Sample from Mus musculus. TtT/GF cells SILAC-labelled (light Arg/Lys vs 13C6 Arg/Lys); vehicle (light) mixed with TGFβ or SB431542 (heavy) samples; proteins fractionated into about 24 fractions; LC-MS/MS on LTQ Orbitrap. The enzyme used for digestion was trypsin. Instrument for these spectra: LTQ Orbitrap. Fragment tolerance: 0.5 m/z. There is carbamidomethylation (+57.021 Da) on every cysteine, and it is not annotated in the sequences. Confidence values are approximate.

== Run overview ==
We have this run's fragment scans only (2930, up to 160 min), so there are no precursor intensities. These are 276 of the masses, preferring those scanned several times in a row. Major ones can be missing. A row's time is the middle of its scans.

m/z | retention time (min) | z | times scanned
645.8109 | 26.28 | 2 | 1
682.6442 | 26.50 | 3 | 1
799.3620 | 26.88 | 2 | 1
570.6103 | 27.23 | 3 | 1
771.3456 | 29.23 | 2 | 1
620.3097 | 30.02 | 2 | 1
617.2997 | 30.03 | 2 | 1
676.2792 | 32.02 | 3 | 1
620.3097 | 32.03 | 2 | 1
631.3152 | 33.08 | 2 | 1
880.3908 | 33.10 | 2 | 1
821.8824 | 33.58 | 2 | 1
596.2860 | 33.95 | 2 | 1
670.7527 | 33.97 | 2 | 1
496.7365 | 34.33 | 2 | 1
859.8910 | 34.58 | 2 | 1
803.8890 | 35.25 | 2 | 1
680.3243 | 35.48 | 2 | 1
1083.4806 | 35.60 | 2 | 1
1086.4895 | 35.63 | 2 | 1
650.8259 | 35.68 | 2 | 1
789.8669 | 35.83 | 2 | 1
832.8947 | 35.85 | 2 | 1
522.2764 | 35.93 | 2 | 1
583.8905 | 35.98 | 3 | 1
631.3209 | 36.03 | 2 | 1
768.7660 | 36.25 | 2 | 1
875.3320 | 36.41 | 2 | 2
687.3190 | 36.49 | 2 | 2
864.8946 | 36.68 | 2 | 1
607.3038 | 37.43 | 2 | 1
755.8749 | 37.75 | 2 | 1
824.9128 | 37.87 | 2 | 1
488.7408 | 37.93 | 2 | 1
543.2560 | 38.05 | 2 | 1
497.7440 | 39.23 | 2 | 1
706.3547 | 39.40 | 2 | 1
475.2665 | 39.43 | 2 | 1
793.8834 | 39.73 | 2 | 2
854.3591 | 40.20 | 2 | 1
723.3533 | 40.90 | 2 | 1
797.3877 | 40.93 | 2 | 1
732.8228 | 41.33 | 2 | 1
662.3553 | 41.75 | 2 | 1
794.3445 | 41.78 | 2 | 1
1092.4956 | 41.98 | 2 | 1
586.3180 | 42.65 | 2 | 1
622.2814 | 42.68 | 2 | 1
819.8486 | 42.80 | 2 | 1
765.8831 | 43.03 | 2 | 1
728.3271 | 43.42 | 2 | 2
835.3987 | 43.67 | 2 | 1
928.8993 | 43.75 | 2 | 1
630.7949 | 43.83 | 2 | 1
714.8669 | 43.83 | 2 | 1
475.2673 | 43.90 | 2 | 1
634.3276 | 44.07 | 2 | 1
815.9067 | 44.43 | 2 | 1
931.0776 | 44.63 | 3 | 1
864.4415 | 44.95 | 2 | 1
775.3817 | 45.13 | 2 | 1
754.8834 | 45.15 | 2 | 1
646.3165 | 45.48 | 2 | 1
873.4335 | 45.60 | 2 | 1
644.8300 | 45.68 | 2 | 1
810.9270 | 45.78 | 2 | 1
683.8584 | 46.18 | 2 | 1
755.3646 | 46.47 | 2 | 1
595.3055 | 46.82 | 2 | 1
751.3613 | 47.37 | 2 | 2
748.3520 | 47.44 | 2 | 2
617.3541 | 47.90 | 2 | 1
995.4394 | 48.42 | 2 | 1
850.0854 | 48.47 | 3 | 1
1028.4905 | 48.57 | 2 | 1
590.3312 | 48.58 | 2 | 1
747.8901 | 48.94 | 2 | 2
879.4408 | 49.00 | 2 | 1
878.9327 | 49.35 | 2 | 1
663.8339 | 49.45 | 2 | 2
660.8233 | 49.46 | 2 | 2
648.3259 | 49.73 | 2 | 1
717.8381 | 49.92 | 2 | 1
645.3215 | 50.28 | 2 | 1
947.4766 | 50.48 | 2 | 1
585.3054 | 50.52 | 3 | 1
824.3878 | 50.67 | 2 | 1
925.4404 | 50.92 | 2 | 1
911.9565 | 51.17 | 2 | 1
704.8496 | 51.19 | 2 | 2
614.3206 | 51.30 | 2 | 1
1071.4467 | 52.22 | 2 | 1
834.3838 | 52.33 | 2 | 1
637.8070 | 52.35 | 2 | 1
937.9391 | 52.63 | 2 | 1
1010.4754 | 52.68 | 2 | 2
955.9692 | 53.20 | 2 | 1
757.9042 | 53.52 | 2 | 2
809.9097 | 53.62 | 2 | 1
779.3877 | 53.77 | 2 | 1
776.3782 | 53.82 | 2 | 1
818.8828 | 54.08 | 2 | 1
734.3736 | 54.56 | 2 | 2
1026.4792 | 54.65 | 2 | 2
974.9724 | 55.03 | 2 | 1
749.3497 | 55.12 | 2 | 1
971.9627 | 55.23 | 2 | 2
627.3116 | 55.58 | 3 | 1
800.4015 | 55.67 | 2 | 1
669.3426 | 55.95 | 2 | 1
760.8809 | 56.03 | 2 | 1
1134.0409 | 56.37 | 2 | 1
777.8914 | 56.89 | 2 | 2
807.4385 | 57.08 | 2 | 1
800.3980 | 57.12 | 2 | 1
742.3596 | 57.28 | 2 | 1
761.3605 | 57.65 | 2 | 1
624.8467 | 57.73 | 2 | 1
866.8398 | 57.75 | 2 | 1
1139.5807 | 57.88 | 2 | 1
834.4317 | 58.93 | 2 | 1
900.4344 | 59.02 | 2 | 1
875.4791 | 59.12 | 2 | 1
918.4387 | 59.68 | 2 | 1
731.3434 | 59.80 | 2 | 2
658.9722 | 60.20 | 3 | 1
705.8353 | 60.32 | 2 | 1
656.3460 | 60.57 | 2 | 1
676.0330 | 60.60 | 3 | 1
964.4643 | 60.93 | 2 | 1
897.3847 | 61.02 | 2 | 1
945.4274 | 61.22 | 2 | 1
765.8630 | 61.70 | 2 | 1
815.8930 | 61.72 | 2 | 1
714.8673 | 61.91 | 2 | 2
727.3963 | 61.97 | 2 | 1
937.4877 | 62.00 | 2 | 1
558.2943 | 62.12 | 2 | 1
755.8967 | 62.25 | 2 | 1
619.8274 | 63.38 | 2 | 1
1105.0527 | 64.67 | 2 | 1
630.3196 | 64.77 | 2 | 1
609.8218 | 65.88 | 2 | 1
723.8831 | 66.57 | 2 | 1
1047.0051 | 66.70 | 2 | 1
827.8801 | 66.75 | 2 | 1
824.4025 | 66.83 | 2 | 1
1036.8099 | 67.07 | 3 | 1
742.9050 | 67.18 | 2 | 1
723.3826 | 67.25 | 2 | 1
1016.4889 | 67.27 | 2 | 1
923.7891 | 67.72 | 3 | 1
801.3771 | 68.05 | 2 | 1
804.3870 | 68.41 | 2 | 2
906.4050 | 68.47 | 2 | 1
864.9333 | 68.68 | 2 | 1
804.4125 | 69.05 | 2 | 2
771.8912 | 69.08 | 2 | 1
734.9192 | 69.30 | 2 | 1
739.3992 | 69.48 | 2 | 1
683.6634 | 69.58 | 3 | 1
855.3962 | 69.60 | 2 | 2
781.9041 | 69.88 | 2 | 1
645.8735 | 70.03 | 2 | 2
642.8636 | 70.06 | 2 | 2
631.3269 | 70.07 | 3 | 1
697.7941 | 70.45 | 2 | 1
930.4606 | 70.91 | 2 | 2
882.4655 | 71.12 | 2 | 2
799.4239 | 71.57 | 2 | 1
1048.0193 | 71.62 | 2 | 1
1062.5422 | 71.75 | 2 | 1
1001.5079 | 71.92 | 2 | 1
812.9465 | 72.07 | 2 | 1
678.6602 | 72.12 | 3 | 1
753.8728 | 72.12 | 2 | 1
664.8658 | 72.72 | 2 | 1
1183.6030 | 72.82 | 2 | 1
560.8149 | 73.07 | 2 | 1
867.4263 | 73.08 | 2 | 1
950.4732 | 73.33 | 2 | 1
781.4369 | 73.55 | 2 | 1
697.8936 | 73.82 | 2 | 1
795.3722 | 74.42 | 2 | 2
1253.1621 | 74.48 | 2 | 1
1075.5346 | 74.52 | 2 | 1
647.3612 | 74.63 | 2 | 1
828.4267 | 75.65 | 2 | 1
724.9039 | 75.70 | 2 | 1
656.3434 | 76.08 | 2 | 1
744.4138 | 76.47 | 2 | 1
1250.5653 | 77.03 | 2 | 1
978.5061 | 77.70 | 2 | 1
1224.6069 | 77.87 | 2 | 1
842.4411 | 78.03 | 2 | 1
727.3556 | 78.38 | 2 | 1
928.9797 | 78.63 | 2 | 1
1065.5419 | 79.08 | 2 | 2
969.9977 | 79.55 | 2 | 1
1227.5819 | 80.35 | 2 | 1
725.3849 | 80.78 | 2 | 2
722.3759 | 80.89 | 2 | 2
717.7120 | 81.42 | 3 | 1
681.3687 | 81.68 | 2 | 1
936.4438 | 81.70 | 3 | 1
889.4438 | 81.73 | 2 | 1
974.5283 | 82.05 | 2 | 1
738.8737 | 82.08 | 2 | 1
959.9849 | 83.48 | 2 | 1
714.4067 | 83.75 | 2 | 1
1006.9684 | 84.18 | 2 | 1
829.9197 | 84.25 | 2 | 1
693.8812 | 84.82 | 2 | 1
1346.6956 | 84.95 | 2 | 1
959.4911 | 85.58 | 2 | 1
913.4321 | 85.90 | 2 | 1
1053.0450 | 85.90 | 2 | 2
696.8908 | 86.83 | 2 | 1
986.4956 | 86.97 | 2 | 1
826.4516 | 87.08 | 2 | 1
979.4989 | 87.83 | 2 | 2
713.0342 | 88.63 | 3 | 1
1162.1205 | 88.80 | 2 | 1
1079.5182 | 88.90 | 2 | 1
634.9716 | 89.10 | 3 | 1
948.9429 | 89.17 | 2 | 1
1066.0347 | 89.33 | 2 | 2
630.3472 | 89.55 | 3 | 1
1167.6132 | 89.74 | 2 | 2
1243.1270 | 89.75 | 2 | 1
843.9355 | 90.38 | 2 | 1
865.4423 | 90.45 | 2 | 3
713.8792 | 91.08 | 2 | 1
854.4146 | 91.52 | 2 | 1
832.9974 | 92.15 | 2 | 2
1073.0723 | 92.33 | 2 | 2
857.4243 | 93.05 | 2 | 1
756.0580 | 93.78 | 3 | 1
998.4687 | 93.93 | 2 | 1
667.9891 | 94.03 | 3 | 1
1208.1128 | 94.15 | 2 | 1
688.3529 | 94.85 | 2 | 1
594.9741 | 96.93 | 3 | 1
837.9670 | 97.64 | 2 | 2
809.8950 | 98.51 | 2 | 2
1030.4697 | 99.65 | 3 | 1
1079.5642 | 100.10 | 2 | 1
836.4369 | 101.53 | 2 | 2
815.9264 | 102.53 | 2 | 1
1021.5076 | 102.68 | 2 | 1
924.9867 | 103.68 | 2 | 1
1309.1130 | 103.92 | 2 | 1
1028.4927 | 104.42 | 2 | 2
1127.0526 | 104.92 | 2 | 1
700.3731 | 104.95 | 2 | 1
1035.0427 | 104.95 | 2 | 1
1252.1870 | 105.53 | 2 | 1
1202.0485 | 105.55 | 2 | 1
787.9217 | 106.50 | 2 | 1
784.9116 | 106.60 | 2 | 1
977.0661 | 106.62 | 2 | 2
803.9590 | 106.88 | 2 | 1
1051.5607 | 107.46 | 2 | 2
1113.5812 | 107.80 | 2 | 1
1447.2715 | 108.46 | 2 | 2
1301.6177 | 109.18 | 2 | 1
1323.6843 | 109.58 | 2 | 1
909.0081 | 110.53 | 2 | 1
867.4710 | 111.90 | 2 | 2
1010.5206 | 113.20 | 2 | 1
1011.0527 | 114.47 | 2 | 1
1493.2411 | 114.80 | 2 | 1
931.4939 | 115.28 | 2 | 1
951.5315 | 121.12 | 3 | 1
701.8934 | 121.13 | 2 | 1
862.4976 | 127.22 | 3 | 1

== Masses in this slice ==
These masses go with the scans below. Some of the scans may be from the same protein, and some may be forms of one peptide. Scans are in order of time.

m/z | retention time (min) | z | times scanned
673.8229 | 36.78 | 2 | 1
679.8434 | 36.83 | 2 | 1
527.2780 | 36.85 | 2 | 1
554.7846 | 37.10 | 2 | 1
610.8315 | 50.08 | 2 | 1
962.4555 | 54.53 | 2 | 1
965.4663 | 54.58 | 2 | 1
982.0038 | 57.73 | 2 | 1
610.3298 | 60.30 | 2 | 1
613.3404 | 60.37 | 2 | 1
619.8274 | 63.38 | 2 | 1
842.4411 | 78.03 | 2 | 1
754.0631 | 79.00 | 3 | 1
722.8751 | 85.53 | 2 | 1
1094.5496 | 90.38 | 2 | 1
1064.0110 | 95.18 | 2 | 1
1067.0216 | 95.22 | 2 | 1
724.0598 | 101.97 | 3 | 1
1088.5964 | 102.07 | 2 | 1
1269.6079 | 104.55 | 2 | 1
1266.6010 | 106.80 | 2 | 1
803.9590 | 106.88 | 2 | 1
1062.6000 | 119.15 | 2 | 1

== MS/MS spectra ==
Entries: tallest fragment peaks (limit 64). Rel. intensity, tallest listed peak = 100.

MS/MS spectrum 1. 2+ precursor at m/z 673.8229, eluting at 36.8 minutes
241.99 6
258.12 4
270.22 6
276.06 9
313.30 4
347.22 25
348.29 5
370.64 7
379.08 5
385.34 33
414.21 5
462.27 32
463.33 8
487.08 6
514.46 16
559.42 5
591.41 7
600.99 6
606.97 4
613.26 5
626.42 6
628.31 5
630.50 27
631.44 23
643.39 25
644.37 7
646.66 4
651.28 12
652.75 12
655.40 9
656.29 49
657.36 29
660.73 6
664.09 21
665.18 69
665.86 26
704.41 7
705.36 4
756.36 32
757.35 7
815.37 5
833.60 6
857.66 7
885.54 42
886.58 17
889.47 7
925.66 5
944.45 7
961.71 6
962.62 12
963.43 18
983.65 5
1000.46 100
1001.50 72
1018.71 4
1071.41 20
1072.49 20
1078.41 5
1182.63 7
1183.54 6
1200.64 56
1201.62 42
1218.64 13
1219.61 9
Matched peaks: 276.06 -> y2 | 347.22 -> y3 | 462.27 -> y4 | 591.41 -> y5 | 704.41 -> y6 | 833.60 -> y7 | 962.62 -> y8 | 270.22 -> b2 | 385.34 -> b3 | 514.46 -> b4 | 643.39 -> b5 | 756.36 -> b6 | 885.54 -> b7 | 1000.46 -> b8 | 1200.64 -> b10 | 258.12 -> y2-H2O | 815.37 -> y7-H2O | 944.45 -> y8-H2O | 626.42 -> b5-NH3 | 983.65 -> b8-NH3 | 1182.63 -> b10-H2O | 665.18 -> p-H2O 2+ | 463.33 -> y4 isotope | 644.37 -> b5 isotope | 757.35 -> b6 isotope | 886.58 -> b7 isotope | 1001.50 -> b8 isotope | 1201.62 -> b10 isotope
Rank 1: RLDEELEDAEK
Confidence: 99%

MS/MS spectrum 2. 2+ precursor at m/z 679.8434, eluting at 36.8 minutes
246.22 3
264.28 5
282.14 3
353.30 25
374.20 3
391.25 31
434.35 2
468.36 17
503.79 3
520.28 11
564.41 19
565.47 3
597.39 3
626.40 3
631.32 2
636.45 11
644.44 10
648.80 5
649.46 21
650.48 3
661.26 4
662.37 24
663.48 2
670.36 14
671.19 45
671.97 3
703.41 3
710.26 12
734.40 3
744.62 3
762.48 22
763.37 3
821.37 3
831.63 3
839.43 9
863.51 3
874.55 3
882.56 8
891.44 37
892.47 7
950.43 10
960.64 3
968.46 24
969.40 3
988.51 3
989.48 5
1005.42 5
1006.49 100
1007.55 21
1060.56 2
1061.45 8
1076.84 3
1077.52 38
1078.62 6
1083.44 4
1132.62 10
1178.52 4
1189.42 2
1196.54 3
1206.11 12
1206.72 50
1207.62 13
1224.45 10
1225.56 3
Matched peaks: 282.14 -> y2 | 353.30 -> y3 | 468.36 -> y4 | 597.39 -> y5 | 710.26 -> y6 | 839.43 -> y7 | 968.46 -> y8 | 1083.44 -> y9 | 1196.54 -> y10 | 391.25 -> b3 | 520.28 -> b4 | 649.46 -> b5 | 762.48 -> b6 | 891.44 -> b7 | 1006.49 -> b8 | 1077.52 -> b9 | 1206.72 -> b10 | 821.37 -> y7-H2O | 950.43 -> y8-H2O | 374.20 -> b3-NH3 | 631.32 -> b5-H2O | 874.55 -> b7-NH3 | 988.51 -> b8-H2O | 989.48 -> b8-NH3 | 1060.56 -> b9-NH3 | 734.40 -> a6 | 863.51 -> a7 | 671.19 -> p-H2O 2+ | 650.48 -> b5 isotope | 763.37 -> b6 isotope | 892.47 -> b7 isotope | 969.40 -> y8 isotope | 1007.55 -> b8 isotope | 1078.62 -> b9 isotope | 1207.62 -> b10 isotope
Rank 1: R(+6)LDEELEDAEK(+6)
Confidence: 99%

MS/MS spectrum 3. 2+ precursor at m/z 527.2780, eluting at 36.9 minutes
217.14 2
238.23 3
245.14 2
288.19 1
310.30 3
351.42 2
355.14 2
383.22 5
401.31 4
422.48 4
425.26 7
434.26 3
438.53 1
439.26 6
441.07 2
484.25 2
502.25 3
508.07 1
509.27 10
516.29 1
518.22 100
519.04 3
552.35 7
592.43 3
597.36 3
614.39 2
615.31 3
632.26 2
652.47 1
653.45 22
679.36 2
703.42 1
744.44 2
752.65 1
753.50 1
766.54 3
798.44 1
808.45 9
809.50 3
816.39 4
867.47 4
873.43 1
Matched peaks: 310.30 -> y2 | 439.26 -> y3 | 552.35 -> y4 | 653.45 -> y5 | 766.54 -> y6 | 867.47 -> y7 | 434.26 -> y7 2+ | 401.31 -> b4 | 502.25 -> b5 | 615.31 -> b6 | 383.22 -> b4-H2O | 484.25 -> b5-H2O | 597.36 -> b6-H2O | 518.22 -> p-H2O 2+
Rank 1: ADTLTLEER(+6)
Confidence: 99%

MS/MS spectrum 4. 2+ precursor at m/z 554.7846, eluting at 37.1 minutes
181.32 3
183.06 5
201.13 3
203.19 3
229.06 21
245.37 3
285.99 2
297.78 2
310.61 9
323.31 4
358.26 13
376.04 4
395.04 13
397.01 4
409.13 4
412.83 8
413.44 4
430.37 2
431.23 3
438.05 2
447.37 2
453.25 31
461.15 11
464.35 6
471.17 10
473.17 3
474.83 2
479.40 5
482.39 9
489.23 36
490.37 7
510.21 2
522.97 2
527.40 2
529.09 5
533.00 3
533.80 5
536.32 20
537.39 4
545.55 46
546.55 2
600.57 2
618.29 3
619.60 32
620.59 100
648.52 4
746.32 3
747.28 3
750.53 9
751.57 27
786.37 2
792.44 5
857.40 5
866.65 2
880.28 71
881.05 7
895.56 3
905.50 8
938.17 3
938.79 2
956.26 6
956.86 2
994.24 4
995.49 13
Matched peaks: 323.31 -> y3 | 620.59 -> y6 | 310.61 -> y6 2+ | 751.57 -> y7 | 880.28 -> y8 | 995.49 -> y9 | 229.06 -> b2 | 358.26 -> b3 | 489.23 -> b4 | 786.37 -> b7 | 857.40 -> b8 | 471.17 -> b4-H2O | 201.13 -> a2 | 461.15 -> a4 | 545.55 -> p-H2O 2+ | 490.37 -> b4 isotope
Rank 1: IDEMPEAAVK(+6)
Confidence: 99%

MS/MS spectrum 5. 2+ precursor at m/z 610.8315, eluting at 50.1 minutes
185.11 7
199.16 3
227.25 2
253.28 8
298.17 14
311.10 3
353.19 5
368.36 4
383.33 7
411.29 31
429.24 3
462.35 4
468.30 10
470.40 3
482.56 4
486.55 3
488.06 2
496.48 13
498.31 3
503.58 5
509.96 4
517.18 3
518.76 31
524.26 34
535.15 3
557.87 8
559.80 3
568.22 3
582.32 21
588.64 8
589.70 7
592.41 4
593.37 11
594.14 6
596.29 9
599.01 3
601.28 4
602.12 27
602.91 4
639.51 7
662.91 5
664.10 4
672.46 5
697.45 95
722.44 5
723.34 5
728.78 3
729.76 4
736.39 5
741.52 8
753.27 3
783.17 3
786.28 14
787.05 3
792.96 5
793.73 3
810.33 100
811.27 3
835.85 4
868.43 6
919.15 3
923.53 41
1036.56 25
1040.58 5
Matched peaks: 353.19 -> y3 | 468.30 -> y4 | 582.32 -> y5 | 697.45 -> y6 | 810.33 -> y7 | 923.53 -> y8 | 1036.56 -> y9 | 518.76 -> y9 2+ | 185.11 -> b2 | 298.17 -> b3 | 411.29 -> b4 | 524.26 -> b5 | 639.51 -> b6 | 868.43 -> b8 | 1040.58 -> b10 | 736.39 -> b7-NH3 | 383.33 -> a4 | 496.48 -> a5 | 602.12 -> p-H2O 2+ | 811.27 -> y7 isotope
Rank 1: AILILDNDGDR(+6)
Confidence: 99%

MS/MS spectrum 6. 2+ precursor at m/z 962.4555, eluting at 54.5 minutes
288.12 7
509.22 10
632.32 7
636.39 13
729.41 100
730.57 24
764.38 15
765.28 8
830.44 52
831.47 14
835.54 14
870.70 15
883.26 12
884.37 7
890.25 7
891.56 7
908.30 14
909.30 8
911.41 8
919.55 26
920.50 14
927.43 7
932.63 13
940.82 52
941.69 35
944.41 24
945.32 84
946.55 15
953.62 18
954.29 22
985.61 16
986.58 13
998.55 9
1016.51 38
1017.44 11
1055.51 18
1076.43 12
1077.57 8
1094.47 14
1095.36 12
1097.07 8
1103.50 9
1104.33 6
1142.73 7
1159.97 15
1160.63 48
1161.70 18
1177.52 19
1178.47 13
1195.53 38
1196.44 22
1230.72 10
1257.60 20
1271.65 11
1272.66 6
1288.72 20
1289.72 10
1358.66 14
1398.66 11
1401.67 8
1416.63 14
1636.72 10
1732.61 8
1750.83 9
Matched peaks: 288.12 -> y2 | 632.32 -> y5 | 729.41 -> y6 | 830.44 -> y7 | 1016.51 -> y9 | 509.22 -> y9 2+ | 1103.50 -> y10 | 1160.63 -> y11 | 1288.72 -> y12 | 1401.67 -> y13 | 636.39 -> b5 | 764.38 -> b6 | 908.30 -> b8 | 1094.47 -> b10 | 1195.53 -> b11 | 1636.72 -> b15 | 998.55 -> y9-H2O | 1142.73 -> y11-H2O | 1271.65 -> y12-NH3 | 891.56 -> b8-NH3 | 1076.43 -> b10-H2O | 1177.52 -> b11-H2O | 953.62 -> p-H2O 2+ | 730.57 -> y6 isotope | 765.28 -> b6 isotope | 831.47 -> y7 isotope | 909.30 -> b8 isotope | 1017.44 -> y9 isotope | 1095.36 -> b10 isotope | 1104.33 -> y10 isotope | 1161.70 -> y11 isotope | 1196.44 -> b11 isotope | 1272.66 -> y12-NH3 isotope | 1289.72 -> y12 isotope
Rank 1: MLDYLQGSGETPQTDIR
Confidence: 99%

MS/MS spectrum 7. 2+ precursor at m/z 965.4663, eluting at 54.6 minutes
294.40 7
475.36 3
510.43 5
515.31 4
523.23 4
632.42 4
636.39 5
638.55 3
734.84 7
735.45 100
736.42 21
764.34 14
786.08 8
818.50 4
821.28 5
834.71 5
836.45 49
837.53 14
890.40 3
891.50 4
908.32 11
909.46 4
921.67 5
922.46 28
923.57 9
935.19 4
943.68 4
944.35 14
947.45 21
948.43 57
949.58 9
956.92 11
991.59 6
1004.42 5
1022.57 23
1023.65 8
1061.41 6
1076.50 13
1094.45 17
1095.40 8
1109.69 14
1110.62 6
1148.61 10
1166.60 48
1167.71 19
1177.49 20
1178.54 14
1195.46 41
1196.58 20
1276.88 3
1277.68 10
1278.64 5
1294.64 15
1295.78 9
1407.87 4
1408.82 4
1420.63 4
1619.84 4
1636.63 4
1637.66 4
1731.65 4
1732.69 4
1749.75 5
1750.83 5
Against scan 6, the neutral mass is about 6.02 Da heavier. Shared peaks include that scan's b5, b6, b8, b10, b11 and b15. Shifted by that mass: that scan's y2 to 294.40, y6 to 735.45, y7 to 836.45, y9 to 1022.57, y10 to 1109.69.
Matched peaks: 294.40 -> y2 | 510.43 -> y4 | 735.45 -> y6 | 836.45 -> y7 | 1022.57 -> y9 | 1109.69 -> y10 | 1166.60 -> y11 | 1294.64 -> y12 | 1407.87 -> y13 | 786.08 -> y14 2+ | 523.23 -> b4 | 636.39 -> b5 | 764.34 -> b6 | 821.28 -> b7 | 908.32 -> b8 | 1094.45 -> b10 | 1195.46 -> b11 | 1420.63 -> b13 | 1636.63 -> b15 | 1749.75 -> b16 | 818.50 -> y7-H2O | 1004.42 -> y9-H2O | 1148.61 -> y11-H2O | 1277.68 -> y12-NH3 | 890.40 -> b8-H2O | 1076.50 -> b10-H2O | 1177.49 -> b11-H2O | 1731.65 -> b16-H2O | 947.45 -> b9-H2O or y8-H2O | 948.43 -> b9-NH3 or y8-NH3 | 837.53 -> y7 isotope | 909.46 -> b8 isotope | 1023.65 -> y9 isotope | 1095.40 -> b10 isotope | 1110.62 -> y10 isotope | 1167.71 -> y11 isotope | 1196.58 -> b11 isotope | 1278.64 -> y12-NH3 isotope | 1295.78 -> y12 isotope | 1408.82 -> y13 isotope | 1637.66 -> b15 isotope | 1750.83 -> b16 isotope
Rank 1: MLDYLQGSGETPQTDIR(+6)
Confidence: 99%

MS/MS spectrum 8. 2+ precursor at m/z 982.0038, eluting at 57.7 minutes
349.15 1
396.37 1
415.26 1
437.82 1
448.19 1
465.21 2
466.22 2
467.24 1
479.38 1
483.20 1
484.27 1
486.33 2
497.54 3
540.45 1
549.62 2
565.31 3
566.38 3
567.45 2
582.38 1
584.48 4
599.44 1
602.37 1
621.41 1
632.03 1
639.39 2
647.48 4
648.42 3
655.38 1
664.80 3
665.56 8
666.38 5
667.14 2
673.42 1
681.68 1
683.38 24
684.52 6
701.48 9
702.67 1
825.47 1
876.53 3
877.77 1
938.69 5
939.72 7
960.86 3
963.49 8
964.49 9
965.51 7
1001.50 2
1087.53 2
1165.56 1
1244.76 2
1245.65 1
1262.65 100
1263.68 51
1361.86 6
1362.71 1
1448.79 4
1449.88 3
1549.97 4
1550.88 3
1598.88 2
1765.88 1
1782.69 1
Matched peaks: 549.62 -> y5 | 876.53 -> y8 | 963.49 -> y9 | 1262.65 -> y12 | 1361.86 -> y13 | 1448.79 -> y14 | 1549.97 -> y15 | 701.48 -> b8 | 647.48 -> y6-NH3 | 497.54 -> b6-H2O | 584.48 -> b7-H2O | 683.38 -> b8-H2O | 684.52 -> b8-H2O isotope | 702.67 -> b8 isotope | 1263.68 -> y12 isotope | 1362.71 -> y13 isotope | 1449.88 -> y14 isotope | 1550.88 -> y15 isotope
Rank 1: GTGVVTSVPSDSPDDLAALR(+6)
Confidence: 99%

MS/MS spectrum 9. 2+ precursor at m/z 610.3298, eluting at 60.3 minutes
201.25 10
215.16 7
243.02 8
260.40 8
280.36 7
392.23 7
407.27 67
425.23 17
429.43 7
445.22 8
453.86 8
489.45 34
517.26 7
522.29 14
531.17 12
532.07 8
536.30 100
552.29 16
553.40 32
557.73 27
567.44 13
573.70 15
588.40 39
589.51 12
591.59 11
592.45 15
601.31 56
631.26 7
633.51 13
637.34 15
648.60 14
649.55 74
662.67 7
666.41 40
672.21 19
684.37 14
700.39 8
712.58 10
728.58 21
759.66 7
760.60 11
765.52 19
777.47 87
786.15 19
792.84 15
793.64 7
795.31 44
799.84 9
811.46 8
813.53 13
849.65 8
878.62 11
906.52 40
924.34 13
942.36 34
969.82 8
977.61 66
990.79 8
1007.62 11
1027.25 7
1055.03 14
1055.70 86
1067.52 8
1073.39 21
Matched peaks: 407.27 -> y3 | 536.30 -> y4 | 649.55 -> y5 | 777.47 -> y6 | 906.52 -> y7 | 453.86 -> y7 2+ | 977.61 -> y8 | 489.45 -> y8 2+ | 243.02 -> b2 | 684.37 -> b6 | 813.53 -> b7 | 631.26 -> y5-H2O | 425.23 -> b4-H2O | 666.41 -> b6-H2O | 215.16 -> a2 | 601.31 -> p-H2O 2+
Rank 1: ELAEQLEFIK
Confidence: 99%

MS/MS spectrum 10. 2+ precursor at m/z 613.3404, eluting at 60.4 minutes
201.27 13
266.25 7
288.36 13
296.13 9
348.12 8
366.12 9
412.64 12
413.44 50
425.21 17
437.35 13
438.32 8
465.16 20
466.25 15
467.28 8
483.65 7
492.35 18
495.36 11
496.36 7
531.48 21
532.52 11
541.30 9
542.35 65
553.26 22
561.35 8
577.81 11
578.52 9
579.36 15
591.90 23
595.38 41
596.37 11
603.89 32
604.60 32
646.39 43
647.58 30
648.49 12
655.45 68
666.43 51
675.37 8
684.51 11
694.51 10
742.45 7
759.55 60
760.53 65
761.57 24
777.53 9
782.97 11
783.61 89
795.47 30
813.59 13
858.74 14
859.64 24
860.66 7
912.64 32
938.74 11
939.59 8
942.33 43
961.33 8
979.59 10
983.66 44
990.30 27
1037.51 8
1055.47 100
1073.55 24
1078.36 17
Compared with scan 9, the neutral mass is about 6.02 Da heavier. The peaks in common include scan 9's b6 and b7. Moved by the same mass: scan 9's y3 to 413.44, y4 to 542.35, y5 to 655.45, y6 to 783.61, y7 to 912.64.
Matched peaks: 266.25 -> y2 | 413.44 -> y3 | 542.35 -> y4 | 655.45 -> y5 | 783.61 -> y6 | 912.64 -> y7 | 983.66 -> y8 | 492.35 -> y8 2+ | 684.51 -> b6 | 813.59 -> b7 | 1073.55 -> b9 | 483.65 -> y8-H2O 2+ | 296.13 -> b3-H2O | 425.21 -> b4-H2O | 553.26 -> b5-H2O | 666.43 -> b6-H2O | 795.47 -> b7-H2O | 603.89 -> p-H2O 2+
Rank 1: ELAEQLEFIK(+6)
Confidence: 99%

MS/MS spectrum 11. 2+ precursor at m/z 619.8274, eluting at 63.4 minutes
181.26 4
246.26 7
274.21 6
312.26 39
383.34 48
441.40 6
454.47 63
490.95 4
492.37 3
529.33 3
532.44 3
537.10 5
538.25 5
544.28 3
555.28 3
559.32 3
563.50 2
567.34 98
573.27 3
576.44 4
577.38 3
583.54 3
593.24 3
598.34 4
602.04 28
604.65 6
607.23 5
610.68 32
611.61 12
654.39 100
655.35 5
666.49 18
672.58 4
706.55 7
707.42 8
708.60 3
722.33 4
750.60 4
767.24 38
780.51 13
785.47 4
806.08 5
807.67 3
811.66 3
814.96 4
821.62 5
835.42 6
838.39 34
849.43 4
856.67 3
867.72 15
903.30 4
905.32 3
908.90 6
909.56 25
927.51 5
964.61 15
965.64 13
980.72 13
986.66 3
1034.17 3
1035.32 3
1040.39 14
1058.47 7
Matched peaks: 181.26 -> y1 | 312.26 -> y2 | 383.34 -> y3 | 454.47 -> y4 | 567.34 -> y5 | 666.49 -> y6 | 780.51 -> y7 | 867.72 -> y8 | 980.72 -> y9 | 573.27 -> b5 | 672.58 -> b6 | 785.47 -> b7 | 856.67 -> b8 | 927.51 -> b9 | 1058.47 -> b10 | 441.40 -> b4-H2O | 654.39 -> b6-H2O | 838.39 -> b8-H2O | 909.56 -> b9-H2O | 1040.39 -> b10-H2O | 610.68 -> p-H2O 2+
Rank 1: EELSNVLAAMR(+6)
Confidence: 99%

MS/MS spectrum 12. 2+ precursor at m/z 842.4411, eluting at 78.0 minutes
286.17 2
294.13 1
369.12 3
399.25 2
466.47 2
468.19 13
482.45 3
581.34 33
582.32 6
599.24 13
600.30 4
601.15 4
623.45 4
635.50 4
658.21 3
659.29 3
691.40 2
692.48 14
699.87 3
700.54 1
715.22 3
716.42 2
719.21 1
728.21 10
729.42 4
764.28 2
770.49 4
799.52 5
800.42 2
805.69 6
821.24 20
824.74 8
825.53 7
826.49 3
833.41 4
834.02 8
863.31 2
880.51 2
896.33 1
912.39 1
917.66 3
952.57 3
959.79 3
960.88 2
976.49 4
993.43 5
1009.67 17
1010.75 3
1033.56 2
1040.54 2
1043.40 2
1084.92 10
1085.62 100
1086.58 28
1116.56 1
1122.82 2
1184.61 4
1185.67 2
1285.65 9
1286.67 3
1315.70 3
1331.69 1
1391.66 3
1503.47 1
Matched peaks: 623.45 -> y5 | 770.49 -> y6 | 1085.62 -> y9 | 1184.61 -> y10 | 1285.65 -> y11 | 699.87 -> y12 2+ | 286.17 -> b3 | 399.25 -> b4 | 599.24 -> b6 | 482.45 -> b5-H2O | 581.34 -> b6-H2O | 1043.40 -> b10-H2O | 833.41 -> p-H2O 2+ | 582.32 -> b6-H2O isotope | 600.30 -> b6 isotope | 1086.58 -> y9 isotope | 1185.67 -> y10 isotope
Rank 1: DAVITVPAFFNQAER(+6)
Confidence: 99%

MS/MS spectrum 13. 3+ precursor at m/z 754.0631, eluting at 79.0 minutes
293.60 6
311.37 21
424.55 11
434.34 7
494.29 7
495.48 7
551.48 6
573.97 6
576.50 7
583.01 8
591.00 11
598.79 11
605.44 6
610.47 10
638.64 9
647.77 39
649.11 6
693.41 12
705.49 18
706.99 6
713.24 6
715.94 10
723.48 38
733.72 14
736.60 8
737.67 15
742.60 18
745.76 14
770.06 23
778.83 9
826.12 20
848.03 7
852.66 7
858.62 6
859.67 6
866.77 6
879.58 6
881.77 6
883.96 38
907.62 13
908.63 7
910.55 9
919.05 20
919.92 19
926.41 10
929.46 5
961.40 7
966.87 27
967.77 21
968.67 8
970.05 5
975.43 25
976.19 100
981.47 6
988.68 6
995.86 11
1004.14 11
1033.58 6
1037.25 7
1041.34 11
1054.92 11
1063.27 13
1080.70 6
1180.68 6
Matched peaks: 311.37 -> y3 | 424.55 -> y4 | 495.48 -> y5 | 610.47 -> y6 | 723.48 -> y7 | 852.66 -> y8 | 1080.70 -> y10 | 848.03 -> y16 2+ | 981.47 -> y18 2+ | 1033.58 -> b10 | 1180.68 -> b11 | 591.00 -> b11 2+ | 647.77 -> b12 2+ | 826.12 -> b15 2+ | 919.05 -> b17 2+ | 975.43 -> b18 2+ | 1004.14 -> b19 2+ | 1054.92 -> b20 2+ | 907.62 -> y17-H2O 2+ | 638.64 -> b12-H2O 2+ | 966.87 -> b18-H2O 2+
Rank 1: VAEEHAPSIVFIDEIDAIGTK(+6)
Confidence: 99%

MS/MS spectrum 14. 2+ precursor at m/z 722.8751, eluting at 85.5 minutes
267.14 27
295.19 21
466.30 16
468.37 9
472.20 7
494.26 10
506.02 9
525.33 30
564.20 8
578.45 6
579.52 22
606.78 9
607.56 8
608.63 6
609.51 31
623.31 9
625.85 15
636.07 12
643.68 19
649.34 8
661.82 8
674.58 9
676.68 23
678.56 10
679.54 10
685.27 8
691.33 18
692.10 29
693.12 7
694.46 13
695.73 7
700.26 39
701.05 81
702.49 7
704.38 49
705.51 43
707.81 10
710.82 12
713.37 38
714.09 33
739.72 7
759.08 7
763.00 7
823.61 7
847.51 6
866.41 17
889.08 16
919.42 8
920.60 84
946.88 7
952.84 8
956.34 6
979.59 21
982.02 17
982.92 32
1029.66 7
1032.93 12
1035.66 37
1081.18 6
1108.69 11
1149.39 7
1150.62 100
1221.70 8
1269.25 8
Matched peaks: 466.30 -> y4 | 579.52 -> y5 | 823.61 -> y7 | 920.60 -> y8 | 1035.66 -> y9 | 1150.62 -> y10 | 649.34 -> y11 2+ | 295.19 -> b2 | 525.33 -> b4 | 866.41 -> b7 | 979.59 -> b8 | 1221.70 -> b10 | 674.58 -> y6-H2O | 267.14 -> a2 | 714.09 -> p-H2O 2+
Rank 1: FFDDPMLLELAK(+6)
Confidence: 99%

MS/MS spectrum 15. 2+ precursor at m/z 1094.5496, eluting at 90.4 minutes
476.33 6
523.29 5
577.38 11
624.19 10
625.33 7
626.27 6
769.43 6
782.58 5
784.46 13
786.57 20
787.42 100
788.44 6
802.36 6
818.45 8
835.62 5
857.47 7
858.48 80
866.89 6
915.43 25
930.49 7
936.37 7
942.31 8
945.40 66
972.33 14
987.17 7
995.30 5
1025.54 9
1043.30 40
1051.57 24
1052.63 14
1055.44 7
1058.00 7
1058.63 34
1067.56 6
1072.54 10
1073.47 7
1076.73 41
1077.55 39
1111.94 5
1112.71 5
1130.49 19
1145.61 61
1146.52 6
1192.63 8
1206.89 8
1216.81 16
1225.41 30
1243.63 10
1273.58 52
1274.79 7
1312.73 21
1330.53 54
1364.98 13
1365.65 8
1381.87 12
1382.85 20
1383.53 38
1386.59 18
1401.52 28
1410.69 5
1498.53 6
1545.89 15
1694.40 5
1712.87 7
Matched peaks: 476.33 -> y3 | 577.38 -> y4 | 787.42 -> y6 | 858.48 -> y7 | 945.40 -> y8 | 1058.63 -> y9 | 1145.61 -> y10 | 1216.81 -> y11 | 1273.58 -> y12 | 1386.59 -> y13 | 802.36 -> b7 | 915.43 -> b8 | 972.33 -> b9 | 1043.30 -> b10 | 1130.49 -> b11 | 1243.63 -> b12 | 1330.53 -> b13 | 1401.52 -> b14 | 1498.53 -> b15 | 1712.87 -> b17 | 769.43 -> y6-H2O | 784.46 -> b7-H2O | 1025.54 -> b10-H2O | 1225.41 -> b12-H2O | 1312.73 -> b13-H2O | 1383.53 -> b14-H2O | 788.44 -> y6 isotope | 1146.52 -> y10 isotope
Rank 1: ELMGEEILGASLSAPLTCYK(+6)
Confidence: 99%

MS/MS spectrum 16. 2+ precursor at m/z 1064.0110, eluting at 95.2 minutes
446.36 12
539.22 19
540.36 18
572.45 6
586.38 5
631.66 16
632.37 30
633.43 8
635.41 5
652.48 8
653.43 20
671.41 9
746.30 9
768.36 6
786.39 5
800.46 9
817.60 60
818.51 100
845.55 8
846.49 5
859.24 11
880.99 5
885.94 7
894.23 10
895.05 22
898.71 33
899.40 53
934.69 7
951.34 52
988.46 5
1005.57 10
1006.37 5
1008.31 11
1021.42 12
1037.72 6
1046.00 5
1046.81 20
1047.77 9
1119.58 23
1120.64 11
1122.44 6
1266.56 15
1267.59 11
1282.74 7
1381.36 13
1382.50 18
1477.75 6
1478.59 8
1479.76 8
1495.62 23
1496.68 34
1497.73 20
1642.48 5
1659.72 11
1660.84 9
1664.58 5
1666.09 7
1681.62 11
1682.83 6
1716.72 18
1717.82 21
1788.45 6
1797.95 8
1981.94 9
Matched peaks: 446.36 -> y4 | 632.37 -> y5 | 845.55 -> y7 | 1005.57 -> y8 | 1119.58 -> y9 | 1266.56 -> y10 | 1496.68 -> y12 | 1659.72 -> y13 | 1716.72 -> y14 | 951.34 -> y16 2+ | 746.30 -> b7 | 1122.44 -> b10 | 1282.74 -> b11 | 1495.62 -> b13 | 988.46 -> y8-NH3 | 1477.75 -> b13-H2O | 1478.59 -> b13-NH3 or y12-H2O | 633.43 -> y5 isotope | 846.49 -> y7 isotope | 1006.37 -> y8 isotope | 1120.64 -> y9 isotope | 1267.59 -> y10 isotope | 1497.73 -> y12 isotope | 1660.84 -> y13 isotope | 1717.82 -> y14 isotope
Rank 1: LLLAGYDDFNCNVWDALK
Confidence: 99%

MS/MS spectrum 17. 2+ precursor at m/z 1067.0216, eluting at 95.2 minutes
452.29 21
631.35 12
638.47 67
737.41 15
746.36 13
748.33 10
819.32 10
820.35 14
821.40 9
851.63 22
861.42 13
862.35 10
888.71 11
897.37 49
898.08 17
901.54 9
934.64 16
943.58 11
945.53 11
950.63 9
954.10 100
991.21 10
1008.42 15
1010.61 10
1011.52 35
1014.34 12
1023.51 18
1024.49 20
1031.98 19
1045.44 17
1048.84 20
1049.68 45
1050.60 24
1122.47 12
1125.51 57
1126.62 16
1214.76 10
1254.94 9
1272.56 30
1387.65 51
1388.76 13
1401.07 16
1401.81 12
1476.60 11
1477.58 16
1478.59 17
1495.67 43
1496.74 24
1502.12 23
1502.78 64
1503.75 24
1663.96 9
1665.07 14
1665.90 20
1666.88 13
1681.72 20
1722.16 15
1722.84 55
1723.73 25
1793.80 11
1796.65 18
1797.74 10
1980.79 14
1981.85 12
Relative to scan 16, this peptide measures about 6.02 Da heavier. Recurring here: scan 16's b7, b10 and b13. Shifted by that mass: scan 16's y4 to 452.29, y5 to 638.47, y7 to 851.63, y8 to 1011.52, y9 to 1125.51.
Matched peaks: 452.29 -> y4 | 638.47 -> y5 | 737.41 -> y6 | 851.63 -> y7 | 1011.52 -> y8 | 1125.51 -> y9 | 1272.56 -> y10 | 1387.65 -> y11 | 1502.78 -> y12 | 1665.90 -> y13 | 1722.84 -> y14 | 1793.80 -> y15 | 897.37 -> y15 2+ | 954.10 -> y16 2+ | 1010.61 -> y17 2+ | 631.35 -> b6 | 746.36 -> b7 | 861.42 -> b8 | 1008.42 -> b9 | 1122.47 -> b10 | 1495.67 -> b13 | 1681.72 -> b14 | 1796.65 -> b15 | 1980.79 -> b17 | 1477.58 -> b13-H2O | 1478.59 -> b13-NH3 | 1126.62 -> y9 isotope | 1388.76 -> y11 isotope | 1496.74 -> b13 isotope | 1503.75 -> y12 isotope | 1666.88 -> y13 isotope | 1723.73 -> y14 isotope | 1797.74 -> b15 isotope | 1981.85 -> b17 isotope
Rank 1: LLLAGYDDFNCNVWDALK(+6)
Confidence: 99%

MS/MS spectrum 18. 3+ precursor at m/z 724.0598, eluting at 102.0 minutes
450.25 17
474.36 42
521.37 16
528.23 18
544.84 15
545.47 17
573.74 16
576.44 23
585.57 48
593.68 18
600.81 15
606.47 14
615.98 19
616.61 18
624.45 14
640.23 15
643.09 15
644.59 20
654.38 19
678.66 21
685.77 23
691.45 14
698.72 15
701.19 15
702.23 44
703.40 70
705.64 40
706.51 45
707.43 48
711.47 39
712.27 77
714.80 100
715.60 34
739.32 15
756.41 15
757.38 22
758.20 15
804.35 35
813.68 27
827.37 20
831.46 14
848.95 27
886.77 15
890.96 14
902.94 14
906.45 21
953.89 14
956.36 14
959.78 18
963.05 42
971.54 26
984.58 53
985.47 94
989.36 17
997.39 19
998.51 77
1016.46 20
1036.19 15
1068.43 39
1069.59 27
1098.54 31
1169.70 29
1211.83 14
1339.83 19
Matched peaks: 474.36 -> y4 | 545.47 -> y5 | 703.40 -> y7 | 831.46 -> y8 | 593.68 -> y11 2+ | 643.09 -> y12 2+ | 707.43 -> y13 2+ | 971.54 -> y18 2+ | 1036.19 -> y19 2+ | 757.38 -> b7 | 985.47 -> b9 | 1098.54 -> b10 | 1211.83 -> b11 | 606.47 -> b11 2+ | 1339.83 -> b12 | 813.68 -> b15 2+ | 848.95 -> b16 2+ | 906.45 -> b17 2+ | 963.05 -> b18 2+ | 998.51 -> b19 2+ | 640.23 -> b6-H2O | 739.32 -> b7-H2O | 804.35 -> b15-H2O 2+
Rank 1: VETLSQVEVILQQSAADIAR
Confidence: 99%

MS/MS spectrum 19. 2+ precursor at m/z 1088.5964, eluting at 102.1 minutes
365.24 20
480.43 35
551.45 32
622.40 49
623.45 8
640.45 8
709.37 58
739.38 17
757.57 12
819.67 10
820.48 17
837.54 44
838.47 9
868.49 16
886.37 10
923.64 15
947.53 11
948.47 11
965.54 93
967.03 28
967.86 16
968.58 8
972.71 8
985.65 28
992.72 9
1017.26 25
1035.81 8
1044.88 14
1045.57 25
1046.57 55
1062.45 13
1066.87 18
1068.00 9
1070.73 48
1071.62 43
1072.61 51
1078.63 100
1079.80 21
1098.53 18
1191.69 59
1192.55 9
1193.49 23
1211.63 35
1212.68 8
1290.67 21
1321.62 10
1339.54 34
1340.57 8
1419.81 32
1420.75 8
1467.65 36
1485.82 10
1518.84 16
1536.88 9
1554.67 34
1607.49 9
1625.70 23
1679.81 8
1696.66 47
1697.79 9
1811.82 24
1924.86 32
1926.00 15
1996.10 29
Compared with scan 18, the neutral mass is about 6.02 Da heavier. Recurring here: scan 18's b7, b9, b10, b11 and b12. Shifted by that mass: scan 18's y4 to 480.43, y5 to 551.45, y7 to 709.37, y8 to 837.54.
Matched peaks: 365.24 -> y3 | 480.43 -> y4 | 551.45 -> y5 | 622.40 -> y6 | 709.37 -> y7 | 837.54 -> y8 | 965.54 -> y9 | 1078.63 -> y10 | 1191.69 -> y11 | 1290.67 -> y12 | 1419.81 -> y13 | 1518.84 -> y14 | 757.57 -> b7 | 886.37 -> b8 | 985.65 -> b9 | 1098.53 -> b10 | 1211.63 -> b11 | 1339.54 -> b12 | 1467.65 -> b13 | 1554.67 -> b14 | 1625.70 -> b15 | 1811.82 -> b17 | 1924.86 -> b18 | 1996.10 -> b19 | 820.48 -> y8-NH3 | 947.53 -> y9-H2O | 948.47 -> y9-NH3 | 640.45 -> b6-H2O | 739.38 -> b7-H2O | 868.49 -> b8-H2O | 968.58 -> b9-NH3 | 1321.62 -> b12-H2O | 1536.88 -> b14-H2O | 1679.81 -> b16-NH3 | 623.45 -> y6 isotope | 838.47 -> y8 isotope | 1192.55 -> y11 isotope | 1212.68 -> b11 isotope | 1340.57 -> b12 isotope | 1420.75 -> y13 isotope | 1926.00 -> b18 isotope
Rank 1: VETLSQVEVILQQSAADIAR(+6)
Confidence: 99%

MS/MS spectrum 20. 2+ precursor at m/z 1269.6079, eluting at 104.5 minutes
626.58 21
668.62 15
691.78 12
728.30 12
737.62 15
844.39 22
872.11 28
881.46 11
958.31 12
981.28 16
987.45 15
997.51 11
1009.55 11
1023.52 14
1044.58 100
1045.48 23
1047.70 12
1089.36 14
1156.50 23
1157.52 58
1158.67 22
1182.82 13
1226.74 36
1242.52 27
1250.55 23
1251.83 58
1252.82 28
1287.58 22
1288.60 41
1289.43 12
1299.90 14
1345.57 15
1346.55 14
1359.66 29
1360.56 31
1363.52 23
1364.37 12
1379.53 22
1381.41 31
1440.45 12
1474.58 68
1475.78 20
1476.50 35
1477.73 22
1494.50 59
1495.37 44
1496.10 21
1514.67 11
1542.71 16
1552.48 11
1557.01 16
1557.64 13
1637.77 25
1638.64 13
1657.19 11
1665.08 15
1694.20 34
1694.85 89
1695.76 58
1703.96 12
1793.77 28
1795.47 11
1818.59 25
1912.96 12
Matched peaks: 987.45 -> y8 | 1044.58 -> y9 | 1157.52 -> y10 | 1288.60 -> y11 | 1359.66 -> y12 | 1474.58 -> y13 | 1637.77 -> y14 | 1694.85 -> y15 | 1793.77 -> y16 | 1156.50 -> y21 2+ | 844.39 -> b8 | 1250.55 -> b12 | 1381.41 -> b13 | 1494.50 -> b14 | 1912.96 -> b18 | 728.30 -> b7-NH3 | 1363.52 -> b13-H2O | 1476.50 -> b14-H2O | 1045.48 -> y9 isotope | 1158.67 -> y10 isotope | 1289.43 -> y11 isotope | 1364.37 -> b13-H2O isotope | 1475.78 -> y13 isotope | 1495.37 -> b14 isotope | 1638.64 -> y14 isotope | 1695.76 -> y15 isotope
Rank 1: ILQSSSEVGYDAMLGDFVNMVEK(+6)
Confidence: 99%

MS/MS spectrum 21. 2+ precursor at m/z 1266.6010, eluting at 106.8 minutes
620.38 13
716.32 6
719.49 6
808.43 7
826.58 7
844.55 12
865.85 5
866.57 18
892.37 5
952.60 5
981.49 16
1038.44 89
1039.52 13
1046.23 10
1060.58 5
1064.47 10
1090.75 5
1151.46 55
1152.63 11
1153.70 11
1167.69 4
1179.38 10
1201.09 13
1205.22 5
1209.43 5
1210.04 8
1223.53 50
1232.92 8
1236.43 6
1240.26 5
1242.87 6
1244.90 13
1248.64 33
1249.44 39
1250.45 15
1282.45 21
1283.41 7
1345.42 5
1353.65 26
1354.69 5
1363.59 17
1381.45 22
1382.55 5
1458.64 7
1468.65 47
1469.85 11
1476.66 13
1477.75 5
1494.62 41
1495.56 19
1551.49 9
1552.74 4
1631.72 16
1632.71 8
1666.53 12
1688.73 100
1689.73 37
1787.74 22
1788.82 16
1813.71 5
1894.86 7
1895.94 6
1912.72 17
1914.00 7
Against scan 20, the neutral mass is about 6.01 Da lighter. The peaks in common include that scan's b8, b13, b14 and b18. Moved by the same mass: that scan's y8 to 981.49, y9 to 1038.44, y10 to 1151.46, y11 to 1282.45, y12 to 1353.65.
Matched peaks: 620.38 -> y5 | 719.49 -> y6 | 866.57 -> y7 | 981.49 -> y8 | 1038.44 -> y9 | 1151.46 -> y10 | 1282.45 -> y11 | 1353.65 -> y12 | 1468.65 -> y13 | 1631.72 -> y14 | 1688.73 -> y15 | 1787.74 -> y16 | 1153.70 -> y21 2+ | 1210.04 -> y22 2+ | 844.55 -> b8 | 1064.47 -> b10 | 1179.38 -> b11 | 1381.45 -> b13 | 1494.62 -> b14 | 1551.49 -> b15 | 1666.53 -> b16 | 1813.71 -> b17 | 1912.72 -> b18 | 1201.09 -> y22-H2O 2+ | 826.58 -> b8-H2O | 1363.59 -> b13-H2O | 1476.66 -> b14-H2O | 1894.86 -> b18-H2O | 1046.23 -> y19 2+ or b10-H2O | 1039.52 -> y9 isotope | 1152.63 -> y10 isotope | 1283.41 -> y11 isotope | 1354.69 -> y12 isotope | 1382.55 -> b13 isotope | 1469.85 -> y13 isotope | 1495.56 -> b14 isotope | 1632.71 -> y14 isotope | 1689.73 -> y15 isotope | 1788.82 -> y16 isotope
Rank 1: ILQSSSEVGYDAMLGDFVNMVEK
Confidence: 99%

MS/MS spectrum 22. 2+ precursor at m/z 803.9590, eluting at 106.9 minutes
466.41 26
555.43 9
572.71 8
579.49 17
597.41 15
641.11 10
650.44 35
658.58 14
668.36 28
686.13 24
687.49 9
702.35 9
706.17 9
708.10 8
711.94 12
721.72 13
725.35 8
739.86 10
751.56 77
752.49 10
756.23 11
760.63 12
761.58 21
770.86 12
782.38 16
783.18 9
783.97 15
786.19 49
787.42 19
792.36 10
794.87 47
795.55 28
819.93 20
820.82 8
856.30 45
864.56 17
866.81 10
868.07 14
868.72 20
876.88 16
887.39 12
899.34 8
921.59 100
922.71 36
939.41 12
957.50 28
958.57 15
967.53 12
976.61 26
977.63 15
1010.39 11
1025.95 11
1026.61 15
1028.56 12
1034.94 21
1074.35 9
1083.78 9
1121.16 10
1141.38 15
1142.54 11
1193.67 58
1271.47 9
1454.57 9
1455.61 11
Matched peaks: 466.41 -> y4 | 579.49 -> y5 | 650.44 -> y6 | 751.56 -> y7 | 864.56 -> y8 | 921.59 -> y9 | 856.30 -> b8 | 957.50 -> b9 | 1028.56 -> b10 | 668.36 -> b6-H2O | 725.35 -> b7-H2O | 939.41 -> b9-H2O | 794.87 -> p-H2O 2+ | 752.49 -> y7 isotope | 922.71 -> y9 isotope | 958.57 -> b9 isotope
Rank 1: ADIWSLGITAIELAK(+6)
Confidence: 99%

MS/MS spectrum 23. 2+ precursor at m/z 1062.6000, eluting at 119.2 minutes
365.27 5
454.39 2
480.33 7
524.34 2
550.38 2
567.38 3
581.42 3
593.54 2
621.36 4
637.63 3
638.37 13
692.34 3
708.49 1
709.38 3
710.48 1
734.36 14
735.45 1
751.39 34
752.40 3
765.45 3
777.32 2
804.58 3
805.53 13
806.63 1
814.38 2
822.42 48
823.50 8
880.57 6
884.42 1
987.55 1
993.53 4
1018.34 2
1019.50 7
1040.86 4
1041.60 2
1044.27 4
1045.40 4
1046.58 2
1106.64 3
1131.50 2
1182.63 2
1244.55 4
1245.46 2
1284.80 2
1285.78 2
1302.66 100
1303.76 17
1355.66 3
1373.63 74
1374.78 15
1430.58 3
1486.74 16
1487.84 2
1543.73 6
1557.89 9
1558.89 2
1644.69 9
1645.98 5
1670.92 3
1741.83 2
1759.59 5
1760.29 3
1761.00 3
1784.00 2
Matched peaks: 365.27 -> y3 | 480.33 -> y4 | 581.42 -> y5 | 765.45 -> y7 | 880.57 -> y8 | 993.53 -> y9 | 1106.64 -> y10 | 1302.66 -> y12 | 1373.63 -> y13 | 1486.74 -> y14 | 1557.89 -> y15 | 1670.92 -> y16 | 454.39 -> b4 | 567.38 -> b5 | 638.37 -> b6 | 751.39 -> b7 | 822.42 -> b8 | 1244.55 -> b12 | 1430.58 -> b14 | 1543.73 -> b15 | 1644.69 -> b16 | 1284.80 -> y12-H2O | 1355.66 -> y13-H2O | 621.36 -> b6-NH3 | 734.36 -> b7-NH3 | 804.58 -> b8-H2O | 805.53 -> b8-NH3 | 735.45 -> b7-NH3 isotope | 752.40 -> b7 isotope | 806.63 -> b8-NH3 isotope | 823.50 -> b8 isotope | 1245.46 -> b12 isotope | 1303.76 -> y12 isotope | 1374.78 -> y13 isotope | 1487.84 -> y14 isotope | 1558.89 -> y15 isotope
Rank 1: NPEILAIAPVLLDALTDPSR(+6)
Confidence: 99%

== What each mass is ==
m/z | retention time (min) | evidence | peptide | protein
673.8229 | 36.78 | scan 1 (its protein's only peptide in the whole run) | RLDEELEDAEK | Psmd6 (rests on one peptide)
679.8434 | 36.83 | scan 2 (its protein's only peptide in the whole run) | R(+6)LDEELEDAEK(+6) | Psmd6 (rests on one peptide)
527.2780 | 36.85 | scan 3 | ADTLTLEER(+6) | Septin9
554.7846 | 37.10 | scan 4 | IDEMPEAAVK(+6) | Hdgf
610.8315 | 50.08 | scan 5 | AILILDNDGDR(+6) | Copz1
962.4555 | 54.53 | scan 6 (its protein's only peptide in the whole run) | MLDYLQGSGETPQTDIR | Ganab (rests on one peptide)
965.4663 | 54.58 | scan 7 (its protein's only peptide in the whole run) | MLDYLQGSGETPQTDIR(+6) | Ganab (rests on one peptide)
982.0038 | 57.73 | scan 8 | GTGVVTSVPSDSPDDLAALR(+6) | Lars1
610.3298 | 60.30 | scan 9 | ELAEQLEFIK | Lamb1
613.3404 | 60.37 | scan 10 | ELAEQLEFIK(+6) | Lamb1
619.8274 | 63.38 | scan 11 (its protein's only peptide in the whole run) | EELSNVLAAMR(+6) | Rpl36 (rests on one peptide)
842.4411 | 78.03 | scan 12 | DAVITVPAFFNQAER(+6) | Hyou1
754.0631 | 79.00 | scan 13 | VAEEHAPSIVFIDEIDAIGTK(+6) | Psmc1
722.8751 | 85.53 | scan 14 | FFDDPMLLELAK(+6) | Eftud2
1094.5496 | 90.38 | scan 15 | ELMGEEILGASLSAPLTCYK(+6) | Lars1
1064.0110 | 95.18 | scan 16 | LLLAGYDDFNCNVWDALK | Gnb1
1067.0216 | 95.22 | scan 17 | LLLAGYDDFNCNVWDALK(+6) | Gnb1
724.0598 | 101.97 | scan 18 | VETLSQVEVILQQSAADIAR | Lamb1
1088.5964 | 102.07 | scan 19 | VETLSQVEVILQQSAADIAR(+6) | Lamb1
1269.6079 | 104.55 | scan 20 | ILQSSSEVGYDAMLGDFVNMVEK(+6) | Hspd1
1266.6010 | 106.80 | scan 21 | ILQSSSEVGYDAMLGDFVNMVEK | Hspd1
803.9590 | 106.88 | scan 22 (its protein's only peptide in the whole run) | ADIWSLGITAIELAK(+6) | Stk24 (or a close relative) (rests on one peptide)
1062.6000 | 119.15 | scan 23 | NPEILAIAPVLLDALTDPSR(+6) | Gcn1

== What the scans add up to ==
- Scans 8 and 15: 2 peptides of Leucine--tRNA ligase, cytoplasmic (Lars1, Q8BMJ2). These scans cover residues 353-372 and 387-406 of its 1178 residues.
- Scans 9, 10, 18 and 19: 2 peptides of Laminin subunit beta-1 (Lamb1, P02469). These scans cover residues 1301-1310 and 1551-1570 of its 1786 residues.